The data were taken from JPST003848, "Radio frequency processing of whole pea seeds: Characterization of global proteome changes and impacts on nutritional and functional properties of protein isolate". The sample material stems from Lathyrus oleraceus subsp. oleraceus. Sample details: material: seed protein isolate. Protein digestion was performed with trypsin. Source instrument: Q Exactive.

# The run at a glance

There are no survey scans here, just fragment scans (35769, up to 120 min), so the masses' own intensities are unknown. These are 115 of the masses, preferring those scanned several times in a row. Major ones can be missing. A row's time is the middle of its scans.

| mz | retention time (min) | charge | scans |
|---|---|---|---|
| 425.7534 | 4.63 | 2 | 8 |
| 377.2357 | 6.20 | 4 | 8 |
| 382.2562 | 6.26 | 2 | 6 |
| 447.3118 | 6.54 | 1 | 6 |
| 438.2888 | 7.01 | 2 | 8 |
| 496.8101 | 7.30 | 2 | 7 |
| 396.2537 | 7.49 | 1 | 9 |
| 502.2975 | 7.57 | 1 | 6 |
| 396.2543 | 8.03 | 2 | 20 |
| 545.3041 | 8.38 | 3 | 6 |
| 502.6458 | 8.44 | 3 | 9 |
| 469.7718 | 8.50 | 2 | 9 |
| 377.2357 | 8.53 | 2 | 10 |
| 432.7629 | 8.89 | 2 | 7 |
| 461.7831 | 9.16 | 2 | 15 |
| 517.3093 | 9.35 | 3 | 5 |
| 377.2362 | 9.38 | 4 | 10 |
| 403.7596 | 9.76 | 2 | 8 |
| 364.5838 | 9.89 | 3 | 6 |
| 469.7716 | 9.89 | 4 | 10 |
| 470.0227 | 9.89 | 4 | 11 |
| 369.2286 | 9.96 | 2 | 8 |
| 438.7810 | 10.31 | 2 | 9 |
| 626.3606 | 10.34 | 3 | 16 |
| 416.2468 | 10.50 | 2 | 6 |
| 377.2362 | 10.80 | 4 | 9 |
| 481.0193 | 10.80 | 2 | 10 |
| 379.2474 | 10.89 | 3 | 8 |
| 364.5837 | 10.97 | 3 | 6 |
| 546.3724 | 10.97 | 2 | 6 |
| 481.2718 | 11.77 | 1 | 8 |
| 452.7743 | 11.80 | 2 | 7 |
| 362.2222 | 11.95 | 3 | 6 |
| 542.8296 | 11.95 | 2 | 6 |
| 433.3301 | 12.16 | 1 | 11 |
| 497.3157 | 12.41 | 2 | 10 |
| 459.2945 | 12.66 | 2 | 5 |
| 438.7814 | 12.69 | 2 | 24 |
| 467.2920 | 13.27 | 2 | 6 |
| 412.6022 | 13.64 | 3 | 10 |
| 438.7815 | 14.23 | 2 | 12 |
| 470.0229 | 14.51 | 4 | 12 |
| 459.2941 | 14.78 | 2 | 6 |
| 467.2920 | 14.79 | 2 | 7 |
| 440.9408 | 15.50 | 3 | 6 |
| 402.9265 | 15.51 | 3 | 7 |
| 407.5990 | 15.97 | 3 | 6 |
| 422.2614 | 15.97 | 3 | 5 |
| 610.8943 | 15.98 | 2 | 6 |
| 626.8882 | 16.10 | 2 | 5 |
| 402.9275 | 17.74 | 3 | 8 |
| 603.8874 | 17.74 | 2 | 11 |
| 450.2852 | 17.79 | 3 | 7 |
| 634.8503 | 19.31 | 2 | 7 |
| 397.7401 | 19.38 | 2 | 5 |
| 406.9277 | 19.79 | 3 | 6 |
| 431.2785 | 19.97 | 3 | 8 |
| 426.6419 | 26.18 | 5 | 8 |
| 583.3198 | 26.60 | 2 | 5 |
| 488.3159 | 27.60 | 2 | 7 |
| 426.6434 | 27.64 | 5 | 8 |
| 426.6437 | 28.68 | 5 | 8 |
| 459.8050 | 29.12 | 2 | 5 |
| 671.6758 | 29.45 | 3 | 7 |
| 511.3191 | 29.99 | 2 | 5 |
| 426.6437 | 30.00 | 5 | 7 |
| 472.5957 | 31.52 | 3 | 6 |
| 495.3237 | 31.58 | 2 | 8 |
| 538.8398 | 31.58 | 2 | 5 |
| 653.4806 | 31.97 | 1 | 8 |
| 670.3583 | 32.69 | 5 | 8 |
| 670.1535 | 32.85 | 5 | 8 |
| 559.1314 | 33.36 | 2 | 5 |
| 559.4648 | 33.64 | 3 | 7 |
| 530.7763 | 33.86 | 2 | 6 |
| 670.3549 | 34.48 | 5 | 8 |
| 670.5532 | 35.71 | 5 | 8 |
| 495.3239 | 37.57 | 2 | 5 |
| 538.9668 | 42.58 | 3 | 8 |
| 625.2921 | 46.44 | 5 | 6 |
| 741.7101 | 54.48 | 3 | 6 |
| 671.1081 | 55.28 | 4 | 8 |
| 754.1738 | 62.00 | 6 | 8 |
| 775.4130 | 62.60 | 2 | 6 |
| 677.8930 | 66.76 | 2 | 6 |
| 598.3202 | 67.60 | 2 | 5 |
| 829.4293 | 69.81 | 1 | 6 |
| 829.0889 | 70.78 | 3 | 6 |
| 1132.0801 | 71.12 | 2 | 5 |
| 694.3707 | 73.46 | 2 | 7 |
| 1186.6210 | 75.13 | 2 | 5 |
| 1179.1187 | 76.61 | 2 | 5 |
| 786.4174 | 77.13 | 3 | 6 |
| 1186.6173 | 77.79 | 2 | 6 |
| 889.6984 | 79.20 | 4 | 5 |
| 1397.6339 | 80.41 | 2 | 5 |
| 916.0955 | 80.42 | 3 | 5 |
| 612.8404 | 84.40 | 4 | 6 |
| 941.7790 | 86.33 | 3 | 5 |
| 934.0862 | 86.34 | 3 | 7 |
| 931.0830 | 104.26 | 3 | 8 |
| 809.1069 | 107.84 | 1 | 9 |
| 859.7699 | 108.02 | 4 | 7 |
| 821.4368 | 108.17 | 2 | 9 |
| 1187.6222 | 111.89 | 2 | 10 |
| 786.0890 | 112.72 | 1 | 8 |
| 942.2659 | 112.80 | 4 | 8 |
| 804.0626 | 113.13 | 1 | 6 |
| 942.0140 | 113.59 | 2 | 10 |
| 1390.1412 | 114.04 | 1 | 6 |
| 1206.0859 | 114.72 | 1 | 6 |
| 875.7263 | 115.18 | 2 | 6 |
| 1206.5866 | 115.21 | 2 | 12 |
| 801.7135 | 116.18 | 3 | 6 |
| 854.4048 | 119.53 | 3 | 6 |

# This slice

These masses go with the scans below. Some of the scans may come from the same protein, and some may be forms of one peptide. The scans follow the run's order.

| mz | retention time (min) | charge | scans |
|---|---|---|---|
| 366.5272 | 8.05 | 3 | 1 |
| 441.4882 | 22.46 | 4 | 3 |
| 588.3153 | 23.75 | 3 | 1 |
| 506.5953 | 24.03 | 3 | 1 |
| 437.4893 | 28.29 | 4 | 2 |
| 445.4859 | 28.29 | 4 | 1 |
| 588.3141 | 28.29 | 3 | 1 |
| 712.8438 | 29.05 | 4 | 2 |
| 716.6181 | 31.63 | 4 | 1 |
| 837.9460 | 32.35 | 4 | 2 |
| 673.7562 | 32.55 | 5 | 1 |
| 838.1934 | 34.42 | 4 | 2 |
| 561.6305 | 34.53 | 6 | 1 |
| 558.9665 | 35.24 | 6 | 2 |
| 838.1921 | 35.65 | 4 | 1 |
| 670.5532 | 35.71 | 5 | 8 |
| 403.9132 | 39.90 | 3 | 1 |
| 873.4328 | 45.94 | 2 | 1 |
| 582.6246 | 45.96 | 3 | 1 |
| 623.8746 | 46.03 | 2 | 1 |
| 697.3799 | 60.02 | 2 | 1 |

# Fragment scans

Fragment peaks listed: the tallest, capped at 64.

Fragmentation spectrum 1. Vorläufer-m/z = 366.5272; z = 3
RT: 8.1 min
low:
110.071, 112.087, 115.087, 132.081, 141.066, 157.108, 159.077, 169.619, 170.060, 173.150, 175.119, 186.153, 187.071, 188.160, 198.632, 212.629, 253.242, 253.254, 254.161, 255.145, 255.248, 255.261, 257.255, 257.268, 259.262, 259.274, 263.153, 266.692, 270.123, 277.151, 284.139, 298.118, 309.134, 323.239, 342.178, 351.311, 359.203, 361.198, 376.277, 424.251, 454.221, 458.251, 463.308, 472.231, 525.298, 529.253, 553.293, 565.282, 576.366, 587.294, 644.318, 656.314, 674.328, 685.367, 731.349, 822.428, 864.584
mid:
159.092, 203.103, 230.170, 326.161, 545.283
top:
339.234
Peaks accounted for:
- 203.103: y2
- 359.203: y3
- 545.283: y4
- 674.328: y5
- 731.349: y6
- 424.251: b2
- 212.629: b2 2+
- 553.293: b3
- 277.151: b3 2+
- 342.178: y3-NH3
- 656.314: y5-H2O
- 339.234: a1
- 525.298: a3
- 159.077: internal GE-CO
- 187.071: internal GE
- 254.161: internal RP
- 454.221: internal EWR-H2O
- 472.231: internal EWR
- 529.253: internal GEWR
- 110.071: immonium H
- 112.087: immonium R-NH3
- 159.092: immonium W
- 230.170: whole tag
Likeliest peptide: [TMT6plex]-HGEWRPS
Reliability: fairly confident, 95%
Alternatives: n/a
From: Convicilin (cvc, Q9M3X6) (or a close relative)

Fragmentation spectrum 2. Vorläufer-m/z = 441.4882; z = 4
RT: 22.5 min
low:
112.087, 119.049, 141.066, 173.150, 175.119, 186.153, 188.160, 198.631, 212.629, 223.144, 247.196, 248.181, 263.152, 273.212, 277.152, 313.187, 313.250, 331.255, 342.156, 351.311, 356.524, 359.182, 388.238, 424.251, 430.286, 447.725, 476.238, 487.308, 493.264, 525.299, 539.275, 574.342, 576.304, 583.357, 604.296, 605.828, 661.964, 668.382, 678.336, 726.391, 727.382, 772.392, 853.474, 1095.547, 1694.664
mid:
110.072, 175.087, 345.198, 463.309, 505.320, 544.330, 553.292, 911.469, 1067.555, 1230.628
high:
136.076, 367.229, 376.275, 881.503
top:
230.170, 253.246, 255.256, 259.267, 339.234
Compared with scan 1, the neutral mass is about 665.36 Da heavier. Shared peaks include that scan's b2, b2 2+, b3 and b3 2+.
Peaks accounted for:
- 376.275: y1
- 505.320: y2
- 668.382: y3
- 605.828: y7 2+
- 367.229: b1
- 424.251: b2
- 212.629: b2 2+
- 553.292: b3
- 277.152: b3 2+
- 911.469: b5
- 1095.547: b7
- 487.308: y2-H2O
- 447.725: b5-NH3 2+
- 539.275: b7-H2O 2+
- 339.234: a1
- 525.299: a3
- 1067.555: a7
- 110.072: immonium H
- 112.087: immonium R-NH3
- 136.076: immonium Y
- 230.170: whole tag
Likeliest peptide: [TMT6plex]-HGEW[Oxidation]RPSYEK[TMT6plex]
Reliability: leaning, 70%
Alternatives: n/a
From: Convicilin (cvc, Q9M3X6) (or a close relative), if the peptide is right

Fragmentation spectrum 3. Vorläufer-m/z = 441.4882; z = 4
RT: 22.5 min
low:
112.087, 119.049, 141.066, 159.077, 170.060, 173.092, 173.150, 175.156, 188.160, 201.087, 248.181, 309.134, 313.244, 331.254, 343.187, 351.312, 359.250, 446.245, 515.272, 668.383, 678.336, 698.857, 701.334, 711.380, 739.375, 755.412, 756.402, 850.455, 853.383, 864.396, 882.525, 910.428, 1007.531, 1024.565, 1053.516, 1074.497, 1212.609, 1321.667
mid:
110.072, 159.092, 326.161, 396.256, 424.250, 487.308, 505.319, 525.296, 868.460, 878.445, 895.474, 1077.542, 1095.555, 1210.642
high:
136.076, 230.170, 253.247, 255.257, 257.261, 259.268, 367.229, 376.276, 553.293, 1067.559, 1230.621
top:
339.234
Compared with scan 1, the neutral mass is about 665.36 Da heavier. Shared peaks include scan 1's b2 and b3. Moved by the same mass: that scan's y2 to 868.460 (y5 here), y3 to 1024.565 (y6 here), y4 to 1210.642 (y7 here).
Peaks accounted for:
- 376.276: y1
- 505.319: y2
- 668.383: y3
- 755.412: y4
- 868.460: y5
- 1024.565: y6
- 1210.642: y7
- 698.857: y9 2+
- 367.229: b1
- 424.250: b2
- 553.293: b3
- 739.375: b4
- 895.474: b5
- 1095.555: b7
- 359.250: y1-NH3
- 487.308: y2-H2O
- 850.455: y5-H2O
- 1007.531: y6-NH3
- 1321.667: y8-H2O
- 878.445: b5-NH3
- 1077.542: b7-H2O
- 339.234: a1
- 396.256: a2
- 525.296: a3
- 711.380: a4
- 1067.559: a7
- 173.092: internal P[Oxidation]S-CO
- 201.087: internal P[Oxidation]S
- 343.187: internal WR
- 110.072: immonium H
- 112.087: immonium R-NH3
- 136.076: immonium Y
- 159.092: immonium W
- 230.170: whole tag
Likeliest peptide: [TMT6plex]-HGEWRP[Oxidation]SYEK[TMT6plex]
Reliability: fairly confident, 90%
Alternatives: n/a
From: Convicilin (cvc, Q9M3X6) (or a close relative)

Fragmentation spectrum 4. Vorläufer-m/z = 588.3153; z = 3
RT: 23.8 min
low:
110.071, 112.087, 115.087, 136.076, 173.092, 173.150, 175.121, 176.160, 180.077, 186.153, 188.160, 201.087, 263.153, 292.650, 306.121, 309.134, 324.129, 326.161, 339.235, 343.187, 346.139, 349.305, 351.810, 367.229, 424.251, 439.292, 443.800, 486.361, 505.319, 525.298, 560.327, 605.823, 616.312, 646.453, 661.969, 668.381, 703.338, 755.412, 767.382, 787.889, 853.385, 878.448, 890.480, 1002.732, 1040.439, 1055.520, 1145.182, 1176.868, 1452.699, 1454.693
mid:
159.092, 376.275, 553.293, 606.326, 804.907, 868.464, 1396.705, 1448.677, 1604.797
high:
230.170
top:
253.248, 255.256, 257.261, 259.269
The same neutral mass as scan 3, at another charge. Recurring here: that scan's b1, b2, b3, y1, y2, y3, y4 and y5.
Peaks accounted for:
- 376.275: y1
- 505.319: y2
- 668.381: y3
- 755.412: y4
- 868.464: y5
- 605.823: y7 2+
- 1396.705: y9
- 367.229: b1
- 424.251: b2
- 553.293: b3
- 878.448: b5-NH3
- 339.235: a1
- 525.298: a3
- 110.071: immonium H
- 112.087: immonium R-NH3
- 136.076: immonium Y
- 159.092: immonium W
- 230.170: whole tag
Likeliest peptide: [TMT6plex]-HGEWRP[Oxidation]SYEK[TMT6plex]
Reliability: leaning, 75%
Alternatives: n/a
From: Convicilin (cvc, Q9M3X6) (or a close relative), if the peptide is right

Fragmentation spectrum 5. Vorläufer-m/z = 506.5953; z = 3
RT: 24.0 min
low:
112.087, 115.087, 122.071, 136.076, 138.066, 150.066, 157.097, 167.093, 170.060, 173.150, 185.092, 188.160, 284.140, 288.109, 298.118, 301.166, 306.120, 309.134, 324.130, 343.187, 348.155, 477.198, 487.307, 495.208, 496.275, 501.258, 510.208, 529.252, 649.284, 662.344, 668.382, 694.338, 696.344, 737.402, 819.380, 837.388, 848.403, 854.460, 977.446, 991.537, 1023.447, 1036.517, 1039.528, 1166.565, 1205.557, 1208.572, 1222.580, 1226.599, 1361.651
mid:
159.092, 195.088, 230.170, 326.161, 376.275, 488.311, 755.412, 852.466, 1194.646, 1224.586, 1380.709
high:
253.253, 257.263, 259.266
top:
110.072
Relative to scan 3, this peptide measures about 245.16 Da lighter. The peaks in common include that scan's y1, y3 and y4.
Peaks accounted for:
- 376.275: y1
- 668.382: y3
- 755.412: y4
- 852.466: y5
- 1194.646: y7
- 662.344: y8 2+
- 1380.709: y9
- 195.088: b2
- 324.130: b3
- 510.208: b4
- 487.307: y2-H2O
- 737.402: y4-H2O
- 991.537: y6-NH3
- 496.275: y6-NH3 2+
- 306.120: b3-H2O
- 649.284: b5-NH3
- 167.093: a2
- 157.097: internal PS-CO
- 185.092: internal PS
- 343.187: internal WR
- 348.155: internal PSY
- 477.198: internal PSYE
- 529.252: internal GEWR
- 110.072: immonium H
- 112.087: immonium R-NH3
- 136.076: immonium Y
- 159.092: immonium W
- 230.170: whole tag
Likeliest peptide: HGEWRPSYEK[TMT6plex]
Reliability: confident, 99%
Alternatives: n/a
From: Convicilin (cvc, Q9M3X6) (or a close relative)

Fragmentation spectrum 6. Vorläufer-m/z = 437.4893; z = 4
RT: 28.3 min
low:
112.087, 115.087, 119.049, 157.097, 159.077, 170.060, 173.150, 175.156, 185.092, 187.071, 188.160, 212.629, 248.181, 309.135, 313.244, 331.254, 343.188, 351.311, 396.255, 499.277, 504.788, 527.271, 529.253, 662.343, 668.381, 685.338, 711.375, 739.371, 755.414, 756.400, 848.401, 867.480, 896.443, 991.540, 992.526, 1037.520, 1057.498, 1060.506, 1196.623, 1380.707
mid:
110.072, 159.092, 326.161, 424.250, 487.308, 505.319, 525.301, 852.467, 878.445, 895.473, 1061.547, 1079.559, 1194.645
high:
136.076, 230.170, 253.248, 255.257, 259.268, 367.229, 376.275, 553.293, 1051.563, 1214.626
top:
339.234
Compared with scan 5, this peptide measures about 229.16 Da heavier. Recurring here: that scan's y1, y3, y4, y5, y7, y8 2+ and y9. Moved by the same mass: that scan's b2 to 424.250, b3 to 553.293, b4 to 739.371.
Peaks accounted for:
- 376.275: y1
- 505.319: y2
- 668.381: y3
- 755.414: y4
- 852.467: y5
- 504.788: y6 2+
- 1194.645: y7
- 662.343: y8 2+
- 1380.707: y9
- 367.229: b1
- 424.250: b2
- 212.629: b2 2+
- 553.293: b3
- 739.371: b4
- 895.473: b5
- 992.526: b6
- 1079.559: b7
- 487.308: y2-H2O
- 991.540: y6-NH3
- 878.445: b5-NH3
- 1061.547: b7-H2O
- 339.234: a1
- 396.255: a2
- 525.301: a3
- 711.375: a4
- 867.480: a5
- 1051.563: a7
- 157.097: internal PS-CO
- 159.077: internal GE-CO
- 185.092: internal PS
- 187.071: internal GE
- 343.188: internal WR
- 527.271: internal WRPS
- 529.253: internal GEWR
- 110.072: immonium H
- 112.087: immonium R-NH3
- 136.076: immonium Y
- 159.092: immonium W
- 230.170: whole tag
Likeliest peptide: [TMT6plex]-HGEWRPSYEK[TMT6plex]
Reliability: confident, 99%
Alternatives: n/a
From: Convicilin (cvc, Q9M3X6) (or a close relative)

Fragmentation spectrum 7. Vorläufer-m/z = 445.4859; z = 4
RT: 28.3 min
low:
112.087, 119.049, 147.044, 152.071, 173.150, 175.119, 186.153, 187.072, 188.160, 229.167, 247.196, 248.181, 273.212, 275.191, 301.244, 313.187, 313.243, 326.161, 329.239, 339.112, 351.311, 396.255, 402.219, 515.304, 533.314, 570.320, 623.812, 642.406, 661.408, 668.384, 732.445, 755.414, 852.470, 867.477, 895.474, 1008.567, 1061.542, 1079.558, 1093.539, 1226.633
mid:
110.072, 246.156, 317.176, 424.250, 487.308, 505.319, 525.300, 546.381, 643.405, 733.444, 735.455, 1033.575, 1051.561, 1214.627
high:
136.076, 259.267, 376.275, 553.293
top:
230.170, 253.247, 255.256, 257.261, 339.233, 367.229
Against scan 6, the neutral mass is about 31.99 Da heavier. The peaks in common include that scan's b1, b2, b3, y1, y2, y3, y4 and y5. Shifted by that mass: scan 6's y7 to 1226.633.
Peaks accounted for:
- 376.275: y1
- 505.319: y2
- 668.384: y3
- 755.414: y4
- 852.470: y5
- 1008.567: y6
- 1226.633: y7
- 367.229: b1
- 424.250: b2
- 553.293: b3
- 487.308: y2-H2O
- 1093.539: b7-H2O
- 339.233: a1
- 396.255: a2
- 525.300: a3
- 110.072: immonium H
- 112.087: immonium R-NH3
- 136.076: immonium Y
- 230.170: whole tag
Likeliest peptide: [TMT6plex]-HGEW[Dioxidation]RPSYEK[TMT6plex]
Reliability: fairly confident, 90%
Alternatives: n/a
From: Convicilin (cvc, Q9M3X6) (or a close relative)

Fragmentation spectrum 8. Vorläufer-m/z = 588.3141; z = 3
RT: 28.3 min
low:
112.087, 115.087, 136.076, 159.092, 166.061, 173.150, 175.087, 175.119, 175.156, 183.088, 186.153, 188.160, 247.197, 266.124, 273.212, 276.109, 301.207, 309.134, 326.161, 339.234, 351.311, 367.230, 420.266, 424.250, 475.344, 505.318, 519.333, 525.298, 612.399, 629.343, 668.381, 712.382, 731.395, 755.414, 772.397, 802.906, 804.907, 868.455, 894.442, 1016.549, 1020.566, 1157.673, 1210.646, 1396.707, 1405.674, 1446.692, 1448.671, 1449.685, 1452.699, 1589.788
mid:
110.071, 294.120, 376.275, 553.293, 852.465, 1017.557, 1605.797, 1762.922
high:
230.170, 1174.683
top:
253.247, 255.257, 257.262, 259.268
Same neutral mass as scan 3, in a different charge state, but 6 min later. A modification may sit on another residue here, which would move the fragments between the two sites. The peaks in common include scan 3's b1, b2, b3, y1, y2, y3, y4 and y7.
Peaks accounted for:
- 376.275: y1
- 505.318: y2
- 668.381: y3
- 755.414: y4
- 852.465: y5
- 1210.646: y7
- 1396.707: y9
- 367.230: b1
- 424.250: b2
- 553.293: b3
- 894.442: b5-NH3
- 339.234: a1
- 525.298: a3
- 1762.922: prec
- 110.071: immonium H
- 112.087: immonium R-NH3
- 136.076: immonium Y
- 159.092: immonium W
- 230.170: whole tag
Likeliest peptide: [TMT6plex]-HGEW[Oxidation]RPSYEK[TMT6plex]
Reliability: leaning, 70%
Alternatives: n/a
From: Convicilin (cvc, Q9M3X6) (or a close relative), if the peptide is right

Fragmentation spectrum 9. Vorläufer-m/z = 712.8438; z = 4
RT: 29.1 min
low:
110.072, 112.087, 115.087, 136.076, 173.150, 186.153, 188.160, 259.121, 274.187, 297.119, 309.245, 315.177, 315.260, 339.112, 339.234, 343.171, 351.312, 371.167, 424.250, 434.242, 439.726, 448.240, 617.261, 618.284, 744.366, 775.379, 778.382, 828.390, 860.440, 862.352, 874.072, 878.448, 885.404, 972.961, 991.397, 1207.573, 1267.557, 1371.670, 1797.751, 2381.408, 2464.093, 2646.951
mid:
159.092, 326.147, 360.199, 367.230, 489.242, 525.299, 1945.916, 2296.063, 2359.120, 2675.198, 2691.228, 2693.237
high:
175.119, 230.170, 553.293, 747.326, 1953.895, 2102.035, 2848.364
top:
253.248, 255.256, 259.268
Against scan 6, the neutral mass is about 1101.42 Da heavier. Recurring here: that scan's b1, b2 and b3. Moved by the same mass: that scan's y5 to 1953.895 (y14 here), y7 to 2296.063 (y16 here).
Peaks accounted for:
- 175.119: y1
- 360.199: y3
- 489.242: y4
- 618.284: y5
- 747.326: y6
- 862.352: y7
- 991.397: y8
- 885.404: y12 2+
- 1953.895: y14
- 2296.063: y16
- 367.230: b1
- 424.250: b2
- 553.293: b3
- 448.240: b5 2+
- 1371.670: b9
- 2102.035: b13
- 744.366: b14 3+
- 343.171: y3-NH3
- 878.448: b5-NH3
- 439.726: b5-NH3 2+
- 339.234: a1
- 525.299: a3
- 2848.364: prec
- 110.072: immonium H
- 112.087: immonium R-NH3
- 136.076: immonium Y
- 159.092: immonium W
- 230.170: whole tag
Likeliest peptide: [TMT6plex]-HGEWRPSYEK[TMT6plex]EEDEEEGQR
Reliability: confident, 99%
Alternatives: n/a
From: Convicilin (cvc, Q9M3X6)

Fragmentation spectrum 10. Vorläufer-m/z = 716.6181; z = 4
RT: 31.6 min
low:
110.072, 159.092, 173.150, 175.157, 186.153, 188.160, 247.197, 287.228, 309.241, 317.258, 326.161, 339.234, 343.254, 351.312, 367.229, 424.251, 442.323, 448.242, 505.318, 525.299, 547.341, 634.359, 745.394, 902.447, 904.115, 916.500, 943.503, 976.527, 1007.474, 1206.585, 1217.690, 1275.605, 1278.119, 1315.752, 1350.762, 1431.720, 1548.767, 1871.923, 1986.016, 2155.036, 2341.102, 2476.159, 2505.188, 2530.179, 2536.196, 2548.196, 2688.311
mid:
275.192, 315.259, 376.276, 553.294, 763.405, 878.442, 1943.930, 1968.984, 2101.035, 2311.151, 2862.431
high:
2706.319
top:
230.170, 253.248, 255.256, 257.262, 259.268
Compared with scan 6, the neutral mass is about 1116.52 Da heavier. The peaks in common include scan 6's b1, b2, b3, y1 and y2. Shifted by that mass: scan 6's y4 to 1871.923 (y11 here), y5 to 1968.984 (y12 here), y7 to 2311.151 (y14 here).
Peaks accounted for:
- 376.276: y1
- 505.318: y2
- 634.359: y3
- 763.405: y4
- 1007.474: y6
- 1871.923: y11
- 1968.984: y12
- 2311.151: y14
- 367.229: b1
- 424.251: b2
- 553.294: b3
- 448.242: b5 2+
- 1986.016: b12
- 2101.035: b13
- 745.394: y4-H2O
- 2341.102: b15-H2O
- 339.234: a1
- 525.299: a3
- 110.072: immonium H
- 159.092: immonium W
- 230.170: whole tag
Likeliest peptide: [TMT6plex]-HGEWRPSYEK[TMT6plex]QEDEEEK[TMT6plex]
Reliability: confident, 99%
Alternatives: n/a
From: Convicilin (cvc, Q9M3X6)

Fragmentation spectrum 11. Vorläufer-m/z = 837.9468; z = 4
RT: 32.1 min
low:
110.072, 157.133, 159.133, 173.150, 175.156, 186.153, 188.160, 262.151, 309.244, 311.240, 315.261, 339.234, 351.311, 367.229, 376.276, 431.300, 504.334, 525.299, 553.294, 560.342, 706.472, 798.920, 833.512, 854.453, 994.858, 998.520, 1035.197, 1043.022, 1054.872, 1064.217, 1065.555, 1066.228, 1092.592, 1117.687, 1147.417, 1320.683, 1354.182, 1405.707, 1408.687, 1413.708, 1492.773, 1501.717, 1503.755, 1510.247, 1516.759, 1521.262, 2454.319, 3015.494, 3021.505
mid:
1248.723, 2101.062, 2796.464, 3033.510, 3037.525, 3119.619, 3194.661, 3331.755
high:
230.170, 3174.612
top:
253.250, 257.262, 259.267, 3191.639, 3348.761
Relative to scan 10, this peptide measures about 485.31 Da heavier. Shared peaks include scan 10's b1, b3, b13 and y1. Moved by the same mass: that scan's y4 to 1248.723 (y6 here), y6 to 1492.773 (y8 here), y12 to 2454.319 (y14 here), y14 to 2796.464 (y16 here).
Peaks accounted for:
- 376.276: y1
- 504.334: y2
- 431.300: y3 2+
- 560.342: y5 2+
- 1248.723: y6
- 1492.773: y8
- 2454.319: y14
- 2796.464: y16
- 994.858: y18 3+
- 367.229: b1
- 553.294: b3
- 2101.062: b13
- 339.234: a1
- 525.299: a3
- 3348.761: prec
- 110.072: immonium H
- 230.170: whole tag
Likeliest peptide: [TMT6plex]-HGEWRPSYEK[TMT6plex]QEDEEEK[TMT6plex]QK[TMT6plex]
Reliability: fairly confident, 90%
Alternatives: n/a
From: Convicilin (cvc, Q9M3X6)

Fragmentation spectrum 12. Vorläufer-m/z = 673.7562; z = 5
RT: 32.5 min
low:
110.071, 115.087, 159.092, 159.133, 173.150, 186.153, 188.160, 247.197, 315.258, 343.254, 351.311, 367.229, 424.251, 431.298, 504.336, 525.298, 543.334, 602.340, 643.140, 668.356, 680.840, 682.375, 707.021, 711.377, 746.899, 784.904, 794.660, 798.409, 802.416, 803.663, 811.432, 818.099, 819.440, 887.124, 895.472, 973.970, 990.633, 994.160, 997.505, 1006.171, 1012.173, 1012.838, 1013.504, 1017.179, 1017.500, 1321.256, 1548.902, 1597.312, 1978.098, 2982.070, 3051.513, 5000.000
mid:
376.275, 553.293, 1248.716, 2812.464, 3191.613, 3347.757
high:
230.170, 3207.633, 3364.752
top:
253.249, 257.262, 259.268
Compared with scan 11, this peptide measures about 15.99 Da heavier. Shared peaks include that scan's b1, b3, y1, y2, y3 2+ and y6. Moved by the same mass: that scan's y16 to 2812.464.
Peaks accounted for:
- 376.275: y1
- 504.336: y2
- 431.298: y3 2+
- 990.633: y4
- 1248.716: y6
- 682.375: y7 2+
- 746.899: y8 2+
- 1978.098: y10
- 2812.464: y16
- 367.229: b1
- 424.251: b2
- 553.293: b3
- 895.472: b5
- 802.416: y9-NH3 2+
- 525.298: a3
- 3364.752: prec
- 110.071: immonium H
- 159.092: immonium W
- 230.170: whole tag
Likeliest peptide: [TMT6plex]-HGEWRP[Oxidation]SYEK[TMT6plex]QEDEEEK[TMT6plex]QK[TMT6plex]
Reliability: leaning, 65%
Alternatives: n/a
From: Convicilin (cvc, Q9M3X6), if the peptide is right

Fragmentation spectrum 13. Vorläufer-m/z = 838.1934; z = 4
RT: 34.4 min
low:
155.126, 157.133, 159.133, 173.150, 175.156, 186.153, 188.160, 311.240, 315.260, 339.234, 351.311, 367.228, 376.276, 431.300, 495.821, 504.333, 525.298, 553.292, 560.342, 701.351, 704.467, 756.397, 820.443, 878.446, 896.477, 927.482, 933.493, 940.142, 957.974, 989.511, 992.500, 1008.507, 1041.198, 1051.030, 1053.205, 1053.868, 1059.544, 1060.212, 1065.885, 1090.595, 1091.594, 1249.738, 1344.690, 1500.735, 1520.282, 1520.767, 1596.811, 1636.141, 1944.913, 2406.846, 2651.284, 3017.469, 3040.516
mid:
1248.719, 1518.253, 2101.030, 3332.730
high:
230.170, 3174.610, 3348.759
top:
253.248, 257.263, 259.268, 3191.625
Relative to scan 6, this peptide measures about 1602.82 Da heavier. Recurring here: scan 6's b1, b3 and y1.
Peaks accounted for:
- 376.276: y1
- 504.333: y2
- 431.300: y3 2+
- 495.821: y4 2+
- 560.342: y5 2+
- 1248.719: y6
- 367.228: b1
- 553.292: b3
- 701.351: b13 3+
- 878.446: b5-NH3
- 339.234: a1
- 525.298: a3
- 230.170: whole tag
Likeliest peptide: [TMT6plex]-HGEWRPSYEK[TMT6plex]EEDEEEK[TMT6plex]QK[TMT6plex]
Reliability: fairly confident, 85%
Alternatives: n/a
From: Convicilin (cvc, Q9M3X6) (or a close relative)

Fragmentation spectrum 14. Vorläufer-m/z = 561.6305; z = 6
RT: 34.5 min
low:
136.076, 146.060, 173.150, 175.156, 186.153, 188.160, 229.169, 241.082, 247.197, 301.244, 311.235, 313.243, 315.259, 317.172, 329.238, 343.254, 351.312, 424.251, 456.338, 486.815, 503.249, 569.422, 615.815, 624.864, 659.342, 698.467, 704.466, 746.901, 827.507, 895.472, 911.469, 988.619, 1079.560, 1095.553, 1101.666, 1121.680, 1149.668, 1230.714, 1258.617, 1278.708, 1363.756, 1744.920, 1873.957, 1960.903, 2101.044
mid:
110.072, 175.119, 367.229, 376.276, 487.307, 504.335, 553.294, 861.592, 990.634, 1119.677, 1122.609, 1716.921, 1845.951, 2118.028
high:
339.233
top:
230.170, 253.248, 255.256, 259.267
Against scan 11, the neutral mass is about 15.98 Da heavier. The peaks in common include that scan's b1, b3, y1 and y2.
Peaks accounted for:
- 376.276: y1
- 504.335: y2
- 861.592: y3
- 990.634: y4
- 1119.677: y5
- 624.864: y6 2+
- 1363.756: y7
- 746.901: y8 2+
- 367.229: b1
- 424.251: b2
- 553.294: b3
- 911.469: b5
- 1095.553: b7
- 1258.617: b8
- 1744.920: b10
- 487.307: y2-NH3
- 486.815: y4-H2O 2+
- 1101.666: y5-H2O
- 1230.714: y6-H2O
- 339.233: a1
- 1716.921: a10
- 110.072: immonium H
- 136.076: immonium Y
- 230.170: whole tag
Likeliest peptide: [TMT6plex]-HGEW[Oxidation]RPSYEK[TMT6plex]QEDEEEK[TMT6plex]QK[TMT6plex]
Reliability: tentative, 50%
Alternatives: [TMT6plex]-HGEWRP[Oxidation]SYEK[TMT6plex]QEDEEEK[TMT6plex]QK[TMT6plex] (doubtful, 20%)
From: Convicilin (cvc, Q9M3X6), if the peptide is right

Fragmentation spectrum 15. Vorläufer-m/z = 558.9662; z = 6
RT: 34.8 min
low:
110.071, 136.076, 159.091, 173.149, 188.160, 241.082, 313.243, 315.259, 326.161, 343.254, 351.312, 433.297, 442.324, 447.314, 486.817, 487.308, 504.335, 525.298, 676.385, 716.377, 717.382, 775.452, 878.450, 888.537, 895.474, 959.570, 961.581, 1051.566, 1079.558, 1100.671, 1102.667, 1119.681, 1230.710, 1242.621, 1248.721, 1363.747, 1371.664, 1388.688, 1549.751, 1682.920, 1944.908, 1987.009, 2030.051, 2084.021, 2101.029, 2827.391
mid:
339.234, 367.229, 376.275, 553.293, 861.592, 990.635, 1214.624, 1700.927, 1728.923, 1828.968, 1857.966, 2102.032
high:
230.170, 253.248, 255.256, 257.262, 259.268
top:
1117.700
The same neutral mass as scan 11, at another charge, but 3 min later. Recurring here: that scan's b1, b3, y1, y2 and y6.
Peaks accounted for:
- 376.275: y1
- 504.335: y2
- 861.592: y3
- 990.635: y4
- 1119.681: y5
- 1248.721: y6
- 1363.747: y7
- 367.229: b1
- 553.293: b3
- 895.474: b5
- 1079.558: b7
- 1242.621: b8
- 1371.664: b9
- 1728.923: b10
- 487.308: y2-NH3
- 486.817: y4-H2O 2+
- 1230.710: y6-H2O
- 878.450: b5-NH3
- 2084.021: b13-NH3
- 339.234: a1
- 525.298: a3
- 1051.566: a7
- 1214.624: a8
- 1700.927: a10
- 110.071: immonium H
- 136.076: immonium Y
- 159.091: immonium W
- 230.170: whole tag
Likeliest peptide: [TMT6plex]-HGEWRPSYEK[TMT6plex]QEDEEEK[TMT6plex]QK[TMT6plex]
Reliability: confident, 99%
Alternatives: n/a
From: Convicilin (cvc, Q9M3X6)

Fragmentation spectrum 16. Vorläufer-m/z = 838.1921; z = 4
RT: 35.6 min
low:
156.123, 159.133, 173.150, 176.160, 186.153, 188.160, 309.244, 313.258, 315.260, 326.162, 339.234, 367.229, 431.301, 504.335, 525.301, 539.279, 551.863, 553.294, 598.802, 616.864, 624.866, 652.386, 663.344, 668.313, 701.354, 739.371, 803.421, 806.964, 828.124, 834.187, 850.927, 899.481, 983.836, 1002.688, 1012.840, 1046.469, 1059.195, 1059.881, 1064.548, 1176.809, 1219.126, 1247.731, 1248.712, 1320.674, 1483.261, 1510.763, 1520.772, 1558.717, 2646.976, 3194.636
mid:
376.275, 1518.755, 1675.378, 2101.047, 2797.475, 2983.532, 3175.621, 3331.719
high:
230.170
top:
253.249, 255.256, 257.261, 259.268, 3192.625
The same precursor as scan 13. Shared peaks include scan 13's b1, b3, b13 3+, y1, y2, y3 2+ and y6.
Peaks accounted for:
- 376.275: y1
- 504.335: y2
- 431.301: y3 2+
- 1248.712: y6
- 624.866: y6 2+
- 2797.475: y16
- 2983.532: y18
- 367.229: b1
- 553.294: b3
- 739.371: b4
- 701.354: b13 3+
- 1483.261: y18-H2O 2+
- 339.234: a1
- 525.301: a3
- 1675.378: prec 2+
- 230.170: whole tag
Likeliest peptide: [TMT6plex]-HGEWRPSYEK[TMT6plex]EEDEEEK[TMT6plex]QK[TMT6plex]
Reliability: fairly confident, 90%
Alternatives: n/a
From: Convicilin (cvc, Q9M3X6) (or a close relative)

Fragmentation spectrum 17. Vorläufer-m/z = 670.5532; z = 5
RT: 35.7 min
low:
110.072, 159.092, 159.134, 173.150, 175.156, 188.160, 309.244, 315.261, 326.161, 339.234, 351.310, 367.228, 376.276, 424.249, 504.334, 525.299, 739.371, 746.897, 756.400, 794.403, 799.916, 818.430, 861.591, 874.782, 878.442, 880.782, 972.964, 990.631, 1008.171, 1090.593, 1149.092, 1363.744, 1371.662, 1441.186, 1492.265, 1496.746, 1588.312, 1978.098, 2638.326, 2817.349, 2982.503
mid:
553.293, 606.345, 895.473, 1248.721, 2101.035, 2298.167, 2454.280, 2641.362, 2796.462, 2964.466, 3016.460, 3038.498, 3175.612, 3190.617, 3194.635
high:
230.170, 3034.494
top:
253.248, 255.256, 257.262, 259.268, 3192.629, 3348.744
Same neutral mass as scan 15, at another charge. The peaks in common include scan 15's b5, b9, y1, y2, y3, y4, y6 and y7.
Peaks accounted for:
- 376.276: y1
- 504.334: y2
- 861.591: y3
- 990.631: y4
- 1248.721: y6
- 1363.744: y7
- 746.897: y8 2+
- 1978.098: y10
- 2454.280: y14
- 2796.462: y16
- 2982.503: y18
- 367.228: b1
- 424.249: b2
- 553.293: b3
- 739.371: b4
- 895.473: b5
- 1371.662: b9
- 2101.035: b13
- 878.442: b5-NH3
- 339.234: a1
- 525.299: a3
- 3348.744: prec
- 110.072: immonium H
- 159.092: immonium W
- 230.170: whole tag
Likeliest peptide: [TMT6plex]-HGEWRPSYEK[TMT6plex]QEDEEEK[TMT6plex]QK[TMT6plex]
Reliability: fairly confident, 90%
Alternatives: n/a
From: Convicilin (cvc, Q9M3X6)

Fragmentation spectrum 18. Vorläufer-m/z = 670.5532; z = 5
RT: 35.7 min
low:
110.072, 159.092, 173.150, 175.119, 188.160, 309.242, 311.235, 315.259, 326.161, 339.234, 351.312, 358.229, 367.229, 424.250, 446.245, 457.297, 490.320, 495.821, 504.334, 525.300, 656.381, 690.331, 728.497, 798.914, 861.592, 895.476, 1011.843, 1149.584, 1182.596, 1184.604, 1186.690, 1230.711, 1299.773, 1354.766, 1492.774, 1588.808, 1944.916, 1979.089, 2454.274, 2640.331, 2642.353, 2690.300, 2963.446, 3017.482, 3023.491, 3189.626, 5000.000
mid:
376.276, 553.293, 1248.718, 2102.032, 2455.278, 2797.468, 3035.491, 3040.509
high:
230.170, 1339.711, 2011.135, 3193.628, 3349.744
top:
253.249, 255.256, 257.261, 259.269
Same precursor as scan 17 and at about the same time. Shared peaks include that scan's b2, b3, b5, y1, y2, y3, y6 and y14.
Peaks accounted for:
- 376.276: y1
- 504.334: y2
- 861.592: y3
- 495.821: y4 2+
- 1248.718: y6
- 2454.274: y14
- 367.229: b1
- 424.250: b2
- 553.293: b3
- 895.476: b5
- 1230.711: y6-H2O
- 339.234: a1
- 525.300: a3
- 110.072: immonium H
- 159.092: immonium W
- 230.170: whole tag
Likeliest peptide: [TMT6plex]-HGEWRPSYEK[TMT6plex]QEDEEEK[TMT6plex]QK[TMT6plex]
Reliability: fairly confident, 90%
Alternatives: n/a
From: Convicilin (cvc, Q9M3X6)

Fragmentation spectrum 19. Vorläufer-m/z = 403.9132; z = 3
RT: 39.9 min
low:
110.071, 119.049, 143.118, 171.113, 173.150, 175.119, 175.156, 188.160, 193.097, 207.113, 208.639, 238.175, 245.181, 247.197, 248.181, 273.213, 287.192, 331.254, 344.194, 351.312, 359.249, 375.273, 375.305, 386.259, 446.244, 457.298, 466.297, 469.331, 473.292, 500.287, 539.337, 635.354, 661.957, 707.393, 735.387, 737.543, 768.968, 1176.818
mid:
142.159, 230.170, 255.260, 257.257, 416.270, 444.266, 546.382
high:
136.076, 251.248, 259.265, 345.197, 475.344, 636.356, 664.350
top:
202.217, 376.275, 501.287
Peaks accounted for:
- 376.275: y1
- 475.344: y2
- 238.175: y2 2+
- 546.382: y3
- 345.197: b1
- 444.266: b2
- 501.287: b3
- 664.350: b4
- 735.387: b5
- 359.249: y1-NH3
- 416.270: a2
- 473.292: a3
- 636.356: a4
- 707.393: a5
- 143.118: internal AV-CO
- 171.113: internal AV
- 136.076: immonium Y
- 230.170: whole tag
Likeliest peptide: [TMT6plex]-DVGYAVK[TMT6plex]
Reliability: fairly confident, 95%
Alternatives: n/a
From: MD-2-related lipid-recognition domain-containing protein (KIW84_020799, A0A9D4Y7C8)

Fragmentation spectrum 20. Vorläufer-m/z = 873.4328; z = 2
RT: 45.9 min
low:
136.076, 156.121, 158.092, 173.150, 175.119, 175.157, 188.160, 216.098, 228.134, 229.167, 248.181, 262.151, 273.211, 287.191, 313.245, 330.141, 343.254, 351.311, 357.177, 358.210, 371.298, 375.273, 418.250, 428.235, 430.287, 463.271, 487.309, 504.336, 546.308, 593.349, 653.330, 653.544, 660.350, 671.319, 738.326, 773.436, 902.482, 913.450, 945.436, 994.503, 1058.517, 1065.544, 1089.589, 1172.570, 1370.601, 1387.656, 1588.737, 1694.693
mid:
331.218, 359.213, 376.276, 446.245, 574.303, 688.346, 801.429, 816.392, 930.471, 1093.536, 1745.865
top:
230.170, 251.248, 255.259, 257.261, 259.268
Peaks accounted for:
- 376.276: y1
- 504.336: y2
- 653.330: y3
- 816.392: y4
- 945.436: y5
- 1058.517: y6
- 1172.570: y7
- 1387.656: y9
- 359.213: b1
- 446.245: b2
- 574.303: b3
- 688.346: b4
- 801.429: b5
- 930.471: b6
- 1093.536: b7
- 1370.601: b9
- 487.309: y2-NH3
- 428.235: b2-H2O
- 671.319: b4-NH3
- 913.450: b6-NH3
- 331.218: a1
- 418.250: a2
- 546.308: a3
- 660.350: a4
- 773.436: a5
- 902.482: a6
- 1065.544: a7
- 1745.865: prec
- 330.141: internal SQN
- 357.177: internal NLE
- 136.076: immonium Y
- 230.170: whole tag
Likeliest peptide: [+229.1629]-ESQNLEYC[+45.9877]QK[+229.1629]
Reliability: fairly confident, 90%
Alternatives: n/a
From: MD-2-related lipid-recognition domain-containing protein (KIW84_020799, A0A9D4Y7C8)

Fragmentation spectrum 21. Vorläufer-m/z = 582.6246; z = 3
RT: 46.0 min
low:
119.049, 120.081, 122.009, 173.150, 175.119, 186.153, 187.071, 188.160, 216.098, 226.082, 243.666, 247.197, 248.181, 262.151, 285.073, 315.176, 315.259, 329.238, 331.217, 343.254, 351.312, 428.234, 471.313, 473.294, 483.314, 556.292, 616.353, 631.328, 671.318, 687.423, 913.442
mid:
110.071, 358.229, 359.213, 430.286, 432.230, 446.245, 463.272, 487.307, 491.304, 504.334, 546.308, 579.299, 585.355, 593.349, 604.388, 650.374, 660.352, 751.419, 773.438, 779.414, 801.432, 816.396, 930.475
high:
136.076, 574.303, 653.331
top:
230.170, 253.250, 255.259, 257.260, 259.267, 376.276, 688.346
Same neutral mass as scan 20, at another charge and at about the same time. Shared peaks include that scan's b3, b4, b5, b6, y1, y2, y3 and y4.
Peaks accounted for:
- 376.276: y1
- 504.334: y2
- 653.331: y3
- 816.396: y4
- 359.213: b1
- 446.245: b2
- 574.303: b3
- 688.346: b4
- 801.432: b5
- 930.475: b6
- 487.307: y2-NH3
- 428.234: b2-H2O
- 556.292: b3-H2O
- 671.318: b4-NH3
- 913.442: b6-NH3
- 331.217: a1
- 546.308: a3
- 660.352: a4
- 773.438: a5
- 136.076: immonium Y
- 230.170: whole tag
Likeliest peptide: [+229.1629]-ESQNLEYC[+45.9877]QK[+229.1629]
Reliability: fairly confident, 90%
Alternatives: n/a
From: MD-2-related lipid-recognition domain-containing protein (KIW84_020799, A0A9D4Y7C8)

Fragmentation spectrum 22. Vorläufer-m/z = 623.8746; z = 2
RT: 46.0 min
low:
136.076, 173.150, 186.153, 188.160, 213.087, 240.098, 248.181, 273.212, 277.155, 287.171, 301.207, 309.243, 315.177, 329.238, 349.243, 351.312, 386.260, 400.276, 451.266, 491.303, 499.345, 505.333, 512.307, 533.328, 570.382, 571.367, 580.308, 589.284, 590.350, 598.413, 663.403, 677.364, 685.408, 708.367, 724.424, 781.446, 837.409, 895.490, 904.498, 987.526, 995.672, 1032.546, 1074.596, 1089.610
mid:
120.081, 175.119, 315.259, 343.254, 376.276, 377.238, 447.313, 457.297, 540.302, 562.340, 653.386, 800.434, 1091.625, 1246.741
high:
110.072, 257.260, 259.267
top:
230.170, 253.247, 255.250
Peaks accounted for:
- 376.276: y1
- 447.313: y2
- 562.340: y3
- 677.364: y4
- 904.498: y6
- 343.254: b1
- 457.297: b2
- 570.382: b3
- 685.408: b4
- 800.434: b5
- 315.259: a1
- 1246.741: prec
- 230.170: whole tag
Likeliest peptide: [TMT6plex]-LNLDDAK[TMT6plex]
Reliability: leaning, 80%
Alternatives: n/a
From: Transmembrane 9 superfamily member (KIW84_015863, A0A9D5BRF1), if the peptide is right

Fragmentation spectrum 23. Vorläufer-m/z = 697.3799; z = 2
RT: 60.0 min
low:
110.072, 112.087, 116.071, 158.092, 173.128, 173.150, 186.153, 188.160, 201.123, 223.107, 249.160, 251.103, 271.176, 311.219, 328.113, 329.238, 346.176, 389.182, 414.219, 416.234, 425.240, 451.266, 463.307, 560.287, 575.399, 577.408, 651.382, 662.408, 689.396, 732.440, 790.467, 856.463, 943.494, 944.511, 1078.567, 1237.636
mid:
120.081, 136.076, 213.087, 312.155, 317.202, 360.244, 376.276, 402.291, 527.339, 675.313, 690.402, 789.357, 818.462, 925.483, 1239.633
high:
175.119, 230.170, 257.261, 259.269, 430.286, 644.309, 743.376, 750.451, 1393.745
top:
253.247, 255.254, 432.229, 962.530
Peaks accounted for:
- 175.119: y1
- 451.266: y3
- 651.382: y5
- 750.451: y6
- 962.530: y8
- 317.202: b1
- 432.229: b2
- 644.309: b4
- 743.376: b5
- 856.463: b6
- 943.494: b7
- 158.092: y1-NH3
- 271.176: y2-NH3
- 732.440: y6-H2O
- 414.219: b2-H2O
- 925.483: b7-H2O
- 1393.745: prec
- 173.128: internal LS-CO
- 201.123: internal LS
- 213.087: internal DP
- 223.107: internal SY-CO
- 251.103: internal SY
- 312.155: internal PDV
- 328.113: internal DPD
- 425.240: internal PDVL
- 112.087: immonium R-NH3
- 136.076: immonium Y
- 230.170: whole tag
Likeliest peptide: [TMT6plex]-SDPDVLSYLR
Reliability: confident, 99%
Alternatives: n/a
From: Prolyl endopeptidase (KIW84_066336, A0A9D5ABH3)

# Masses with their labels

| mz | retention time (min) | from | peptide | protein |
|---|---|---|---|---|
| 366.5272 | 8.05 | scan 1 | [TMT6plex]-HGEWRPS | cvc (or a close relative) |
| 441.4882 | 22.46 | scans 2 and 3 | [TMT6plex]-HGEWRP[Oxidation]SYEK[TMT6plex] | cvc (or a close relative) |
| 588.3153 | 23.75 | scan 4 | [TMT6plex]-HGEWRP[Oxidation]SYEK[TMT6plex] (uncertain) | cvc (or a close relative), if the peptide is right |
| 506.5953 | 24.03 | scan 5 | HGEWRPSYEK[TMT6plex] | cvc (or a close relative) |
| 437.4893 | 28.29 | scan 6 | [TMT6plex]-HGEWRPSYEK[TMT6plex] | cvc (or a close relative) |
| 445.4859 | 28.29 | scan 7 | [TMT6plex]-HGEW[Dioxidation]RPSYEK[TMT6plex] | cvc (or a close relative) |
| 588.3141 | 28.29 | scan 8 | [TMT6plex]-HGEW[Oxidation]RPSYEK[TMT6plex] (uncertain) | cvc (or a close relative), if the peptide is right |
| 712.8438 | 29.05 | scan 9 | [TMT6plex]-HGEWRPSYEK[TMT6plex]EEDEEEGQR | cvc |
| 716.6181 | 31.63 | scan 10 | [TMT6plex]-HGEWRPSYEK[TMT6plex]QEDEEEK[TMT6plex] | cvc |
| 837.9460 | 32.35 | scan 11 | [TMT6plex]-HGEWRPSYEK[TMT6plex]QEDEEEK[TMT6plex]QK[TMT6plex] | cvc |
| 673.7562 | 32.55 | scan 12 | [TMT6plex]-HGEWRP[Oxidation]SYEK[TMT6plex]QEDEEEK[TMT6plex]QK[TMT6plex] (uncertain) | cvc, if the peptide is right |
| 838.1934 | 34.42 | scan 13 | [TMT6plex]-HGEWRPSYEK[TMT6plex]EEDEEEK[TMT6plex]QK[TMT6plex] | cvc (or a close relative) |
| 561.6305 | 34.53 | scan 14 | [TMT6plex]-HGEW[Oxidation]RPSYEK[TMT6plex]QEDEEEK[TMT6plex]QK[TMT6plex] (uncertain) | cvc, if the peptide is right |
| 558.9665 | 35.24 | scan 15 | [TMT6plex]-HGEWRPSYEK[TMT6plex]QEDEEEK[TMT6plex]QK[TMT6plex] | cvc |
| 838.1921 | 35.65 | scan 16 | [TMT6plex]-HGEWRPSYEK[TMT6plex]EEDEEEK[TMT6plex]QK[TMT6plex] | cvc (or a close relative) |
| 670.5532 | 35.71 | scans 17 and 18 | [TMT6plex]-HGEWRPSYEK[TMT6plex]QEDEEEK[TMT6plex]QK[TMT6plex] | cvc |
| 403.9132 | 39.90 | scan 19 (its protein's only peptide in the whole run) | [TMT6plex]-DVGYAVK[TMT6plex] | MD-2-related lipid-recognition domain-containing protein (A0A9D4Y7C8) (rests on one peptide) |
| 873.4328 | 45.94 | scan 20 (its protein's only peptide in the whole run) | [+229.1629]-ESQNLEYC[+45.9877]QK[+229.1629] | MD-2-related lipid-recognition domain-containing protein (A0A9D4Y7C8) (rests on one peptide) |
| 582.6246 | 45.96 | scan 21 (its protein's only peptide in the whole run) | [+229.1629]-ESQNLEYC[+45.9877]QK[+229.1629] | MD-2-related lipid-recognition domain-containing protein (A0A9D4Y7C8) (rests on one peptide) |
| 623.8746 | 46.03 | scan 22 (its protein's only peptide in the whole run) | [TMT6plex]-LNLDDAK[TMT6plex] (uncertain) | Transmembrane 9 superfamily member (A0A9D5BRF1), if the peptide is right (rests on one peptide) |
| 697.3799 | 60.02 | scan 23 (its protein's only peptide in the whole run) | [TMT6plex]-SDPDVLSYLR | Prolyl endopeptidase (A0A9D5ABH3) (rests on one peptide) |

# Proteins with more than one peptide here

- Scans 1, 3, 5, 6, 7, 9, 10, 11, 13, 15, 16, 17 and 18: 6 peptides of Convicilin (cvc, Q9M3X6). These scans cover residues 57-75 and 89-107 of its 613 residues. 3 of the peptides could also come from a close relative. Scans 2, 4, 8, 12 and 14 may belong here too.
- Scans 19, 20 and 21: 2 peptides of MD-2-related lipid-recognition domain-containing protein (KIW84_020799, A0A9D4Y7C8). These scans cover residues 30-46 of its 162 residues.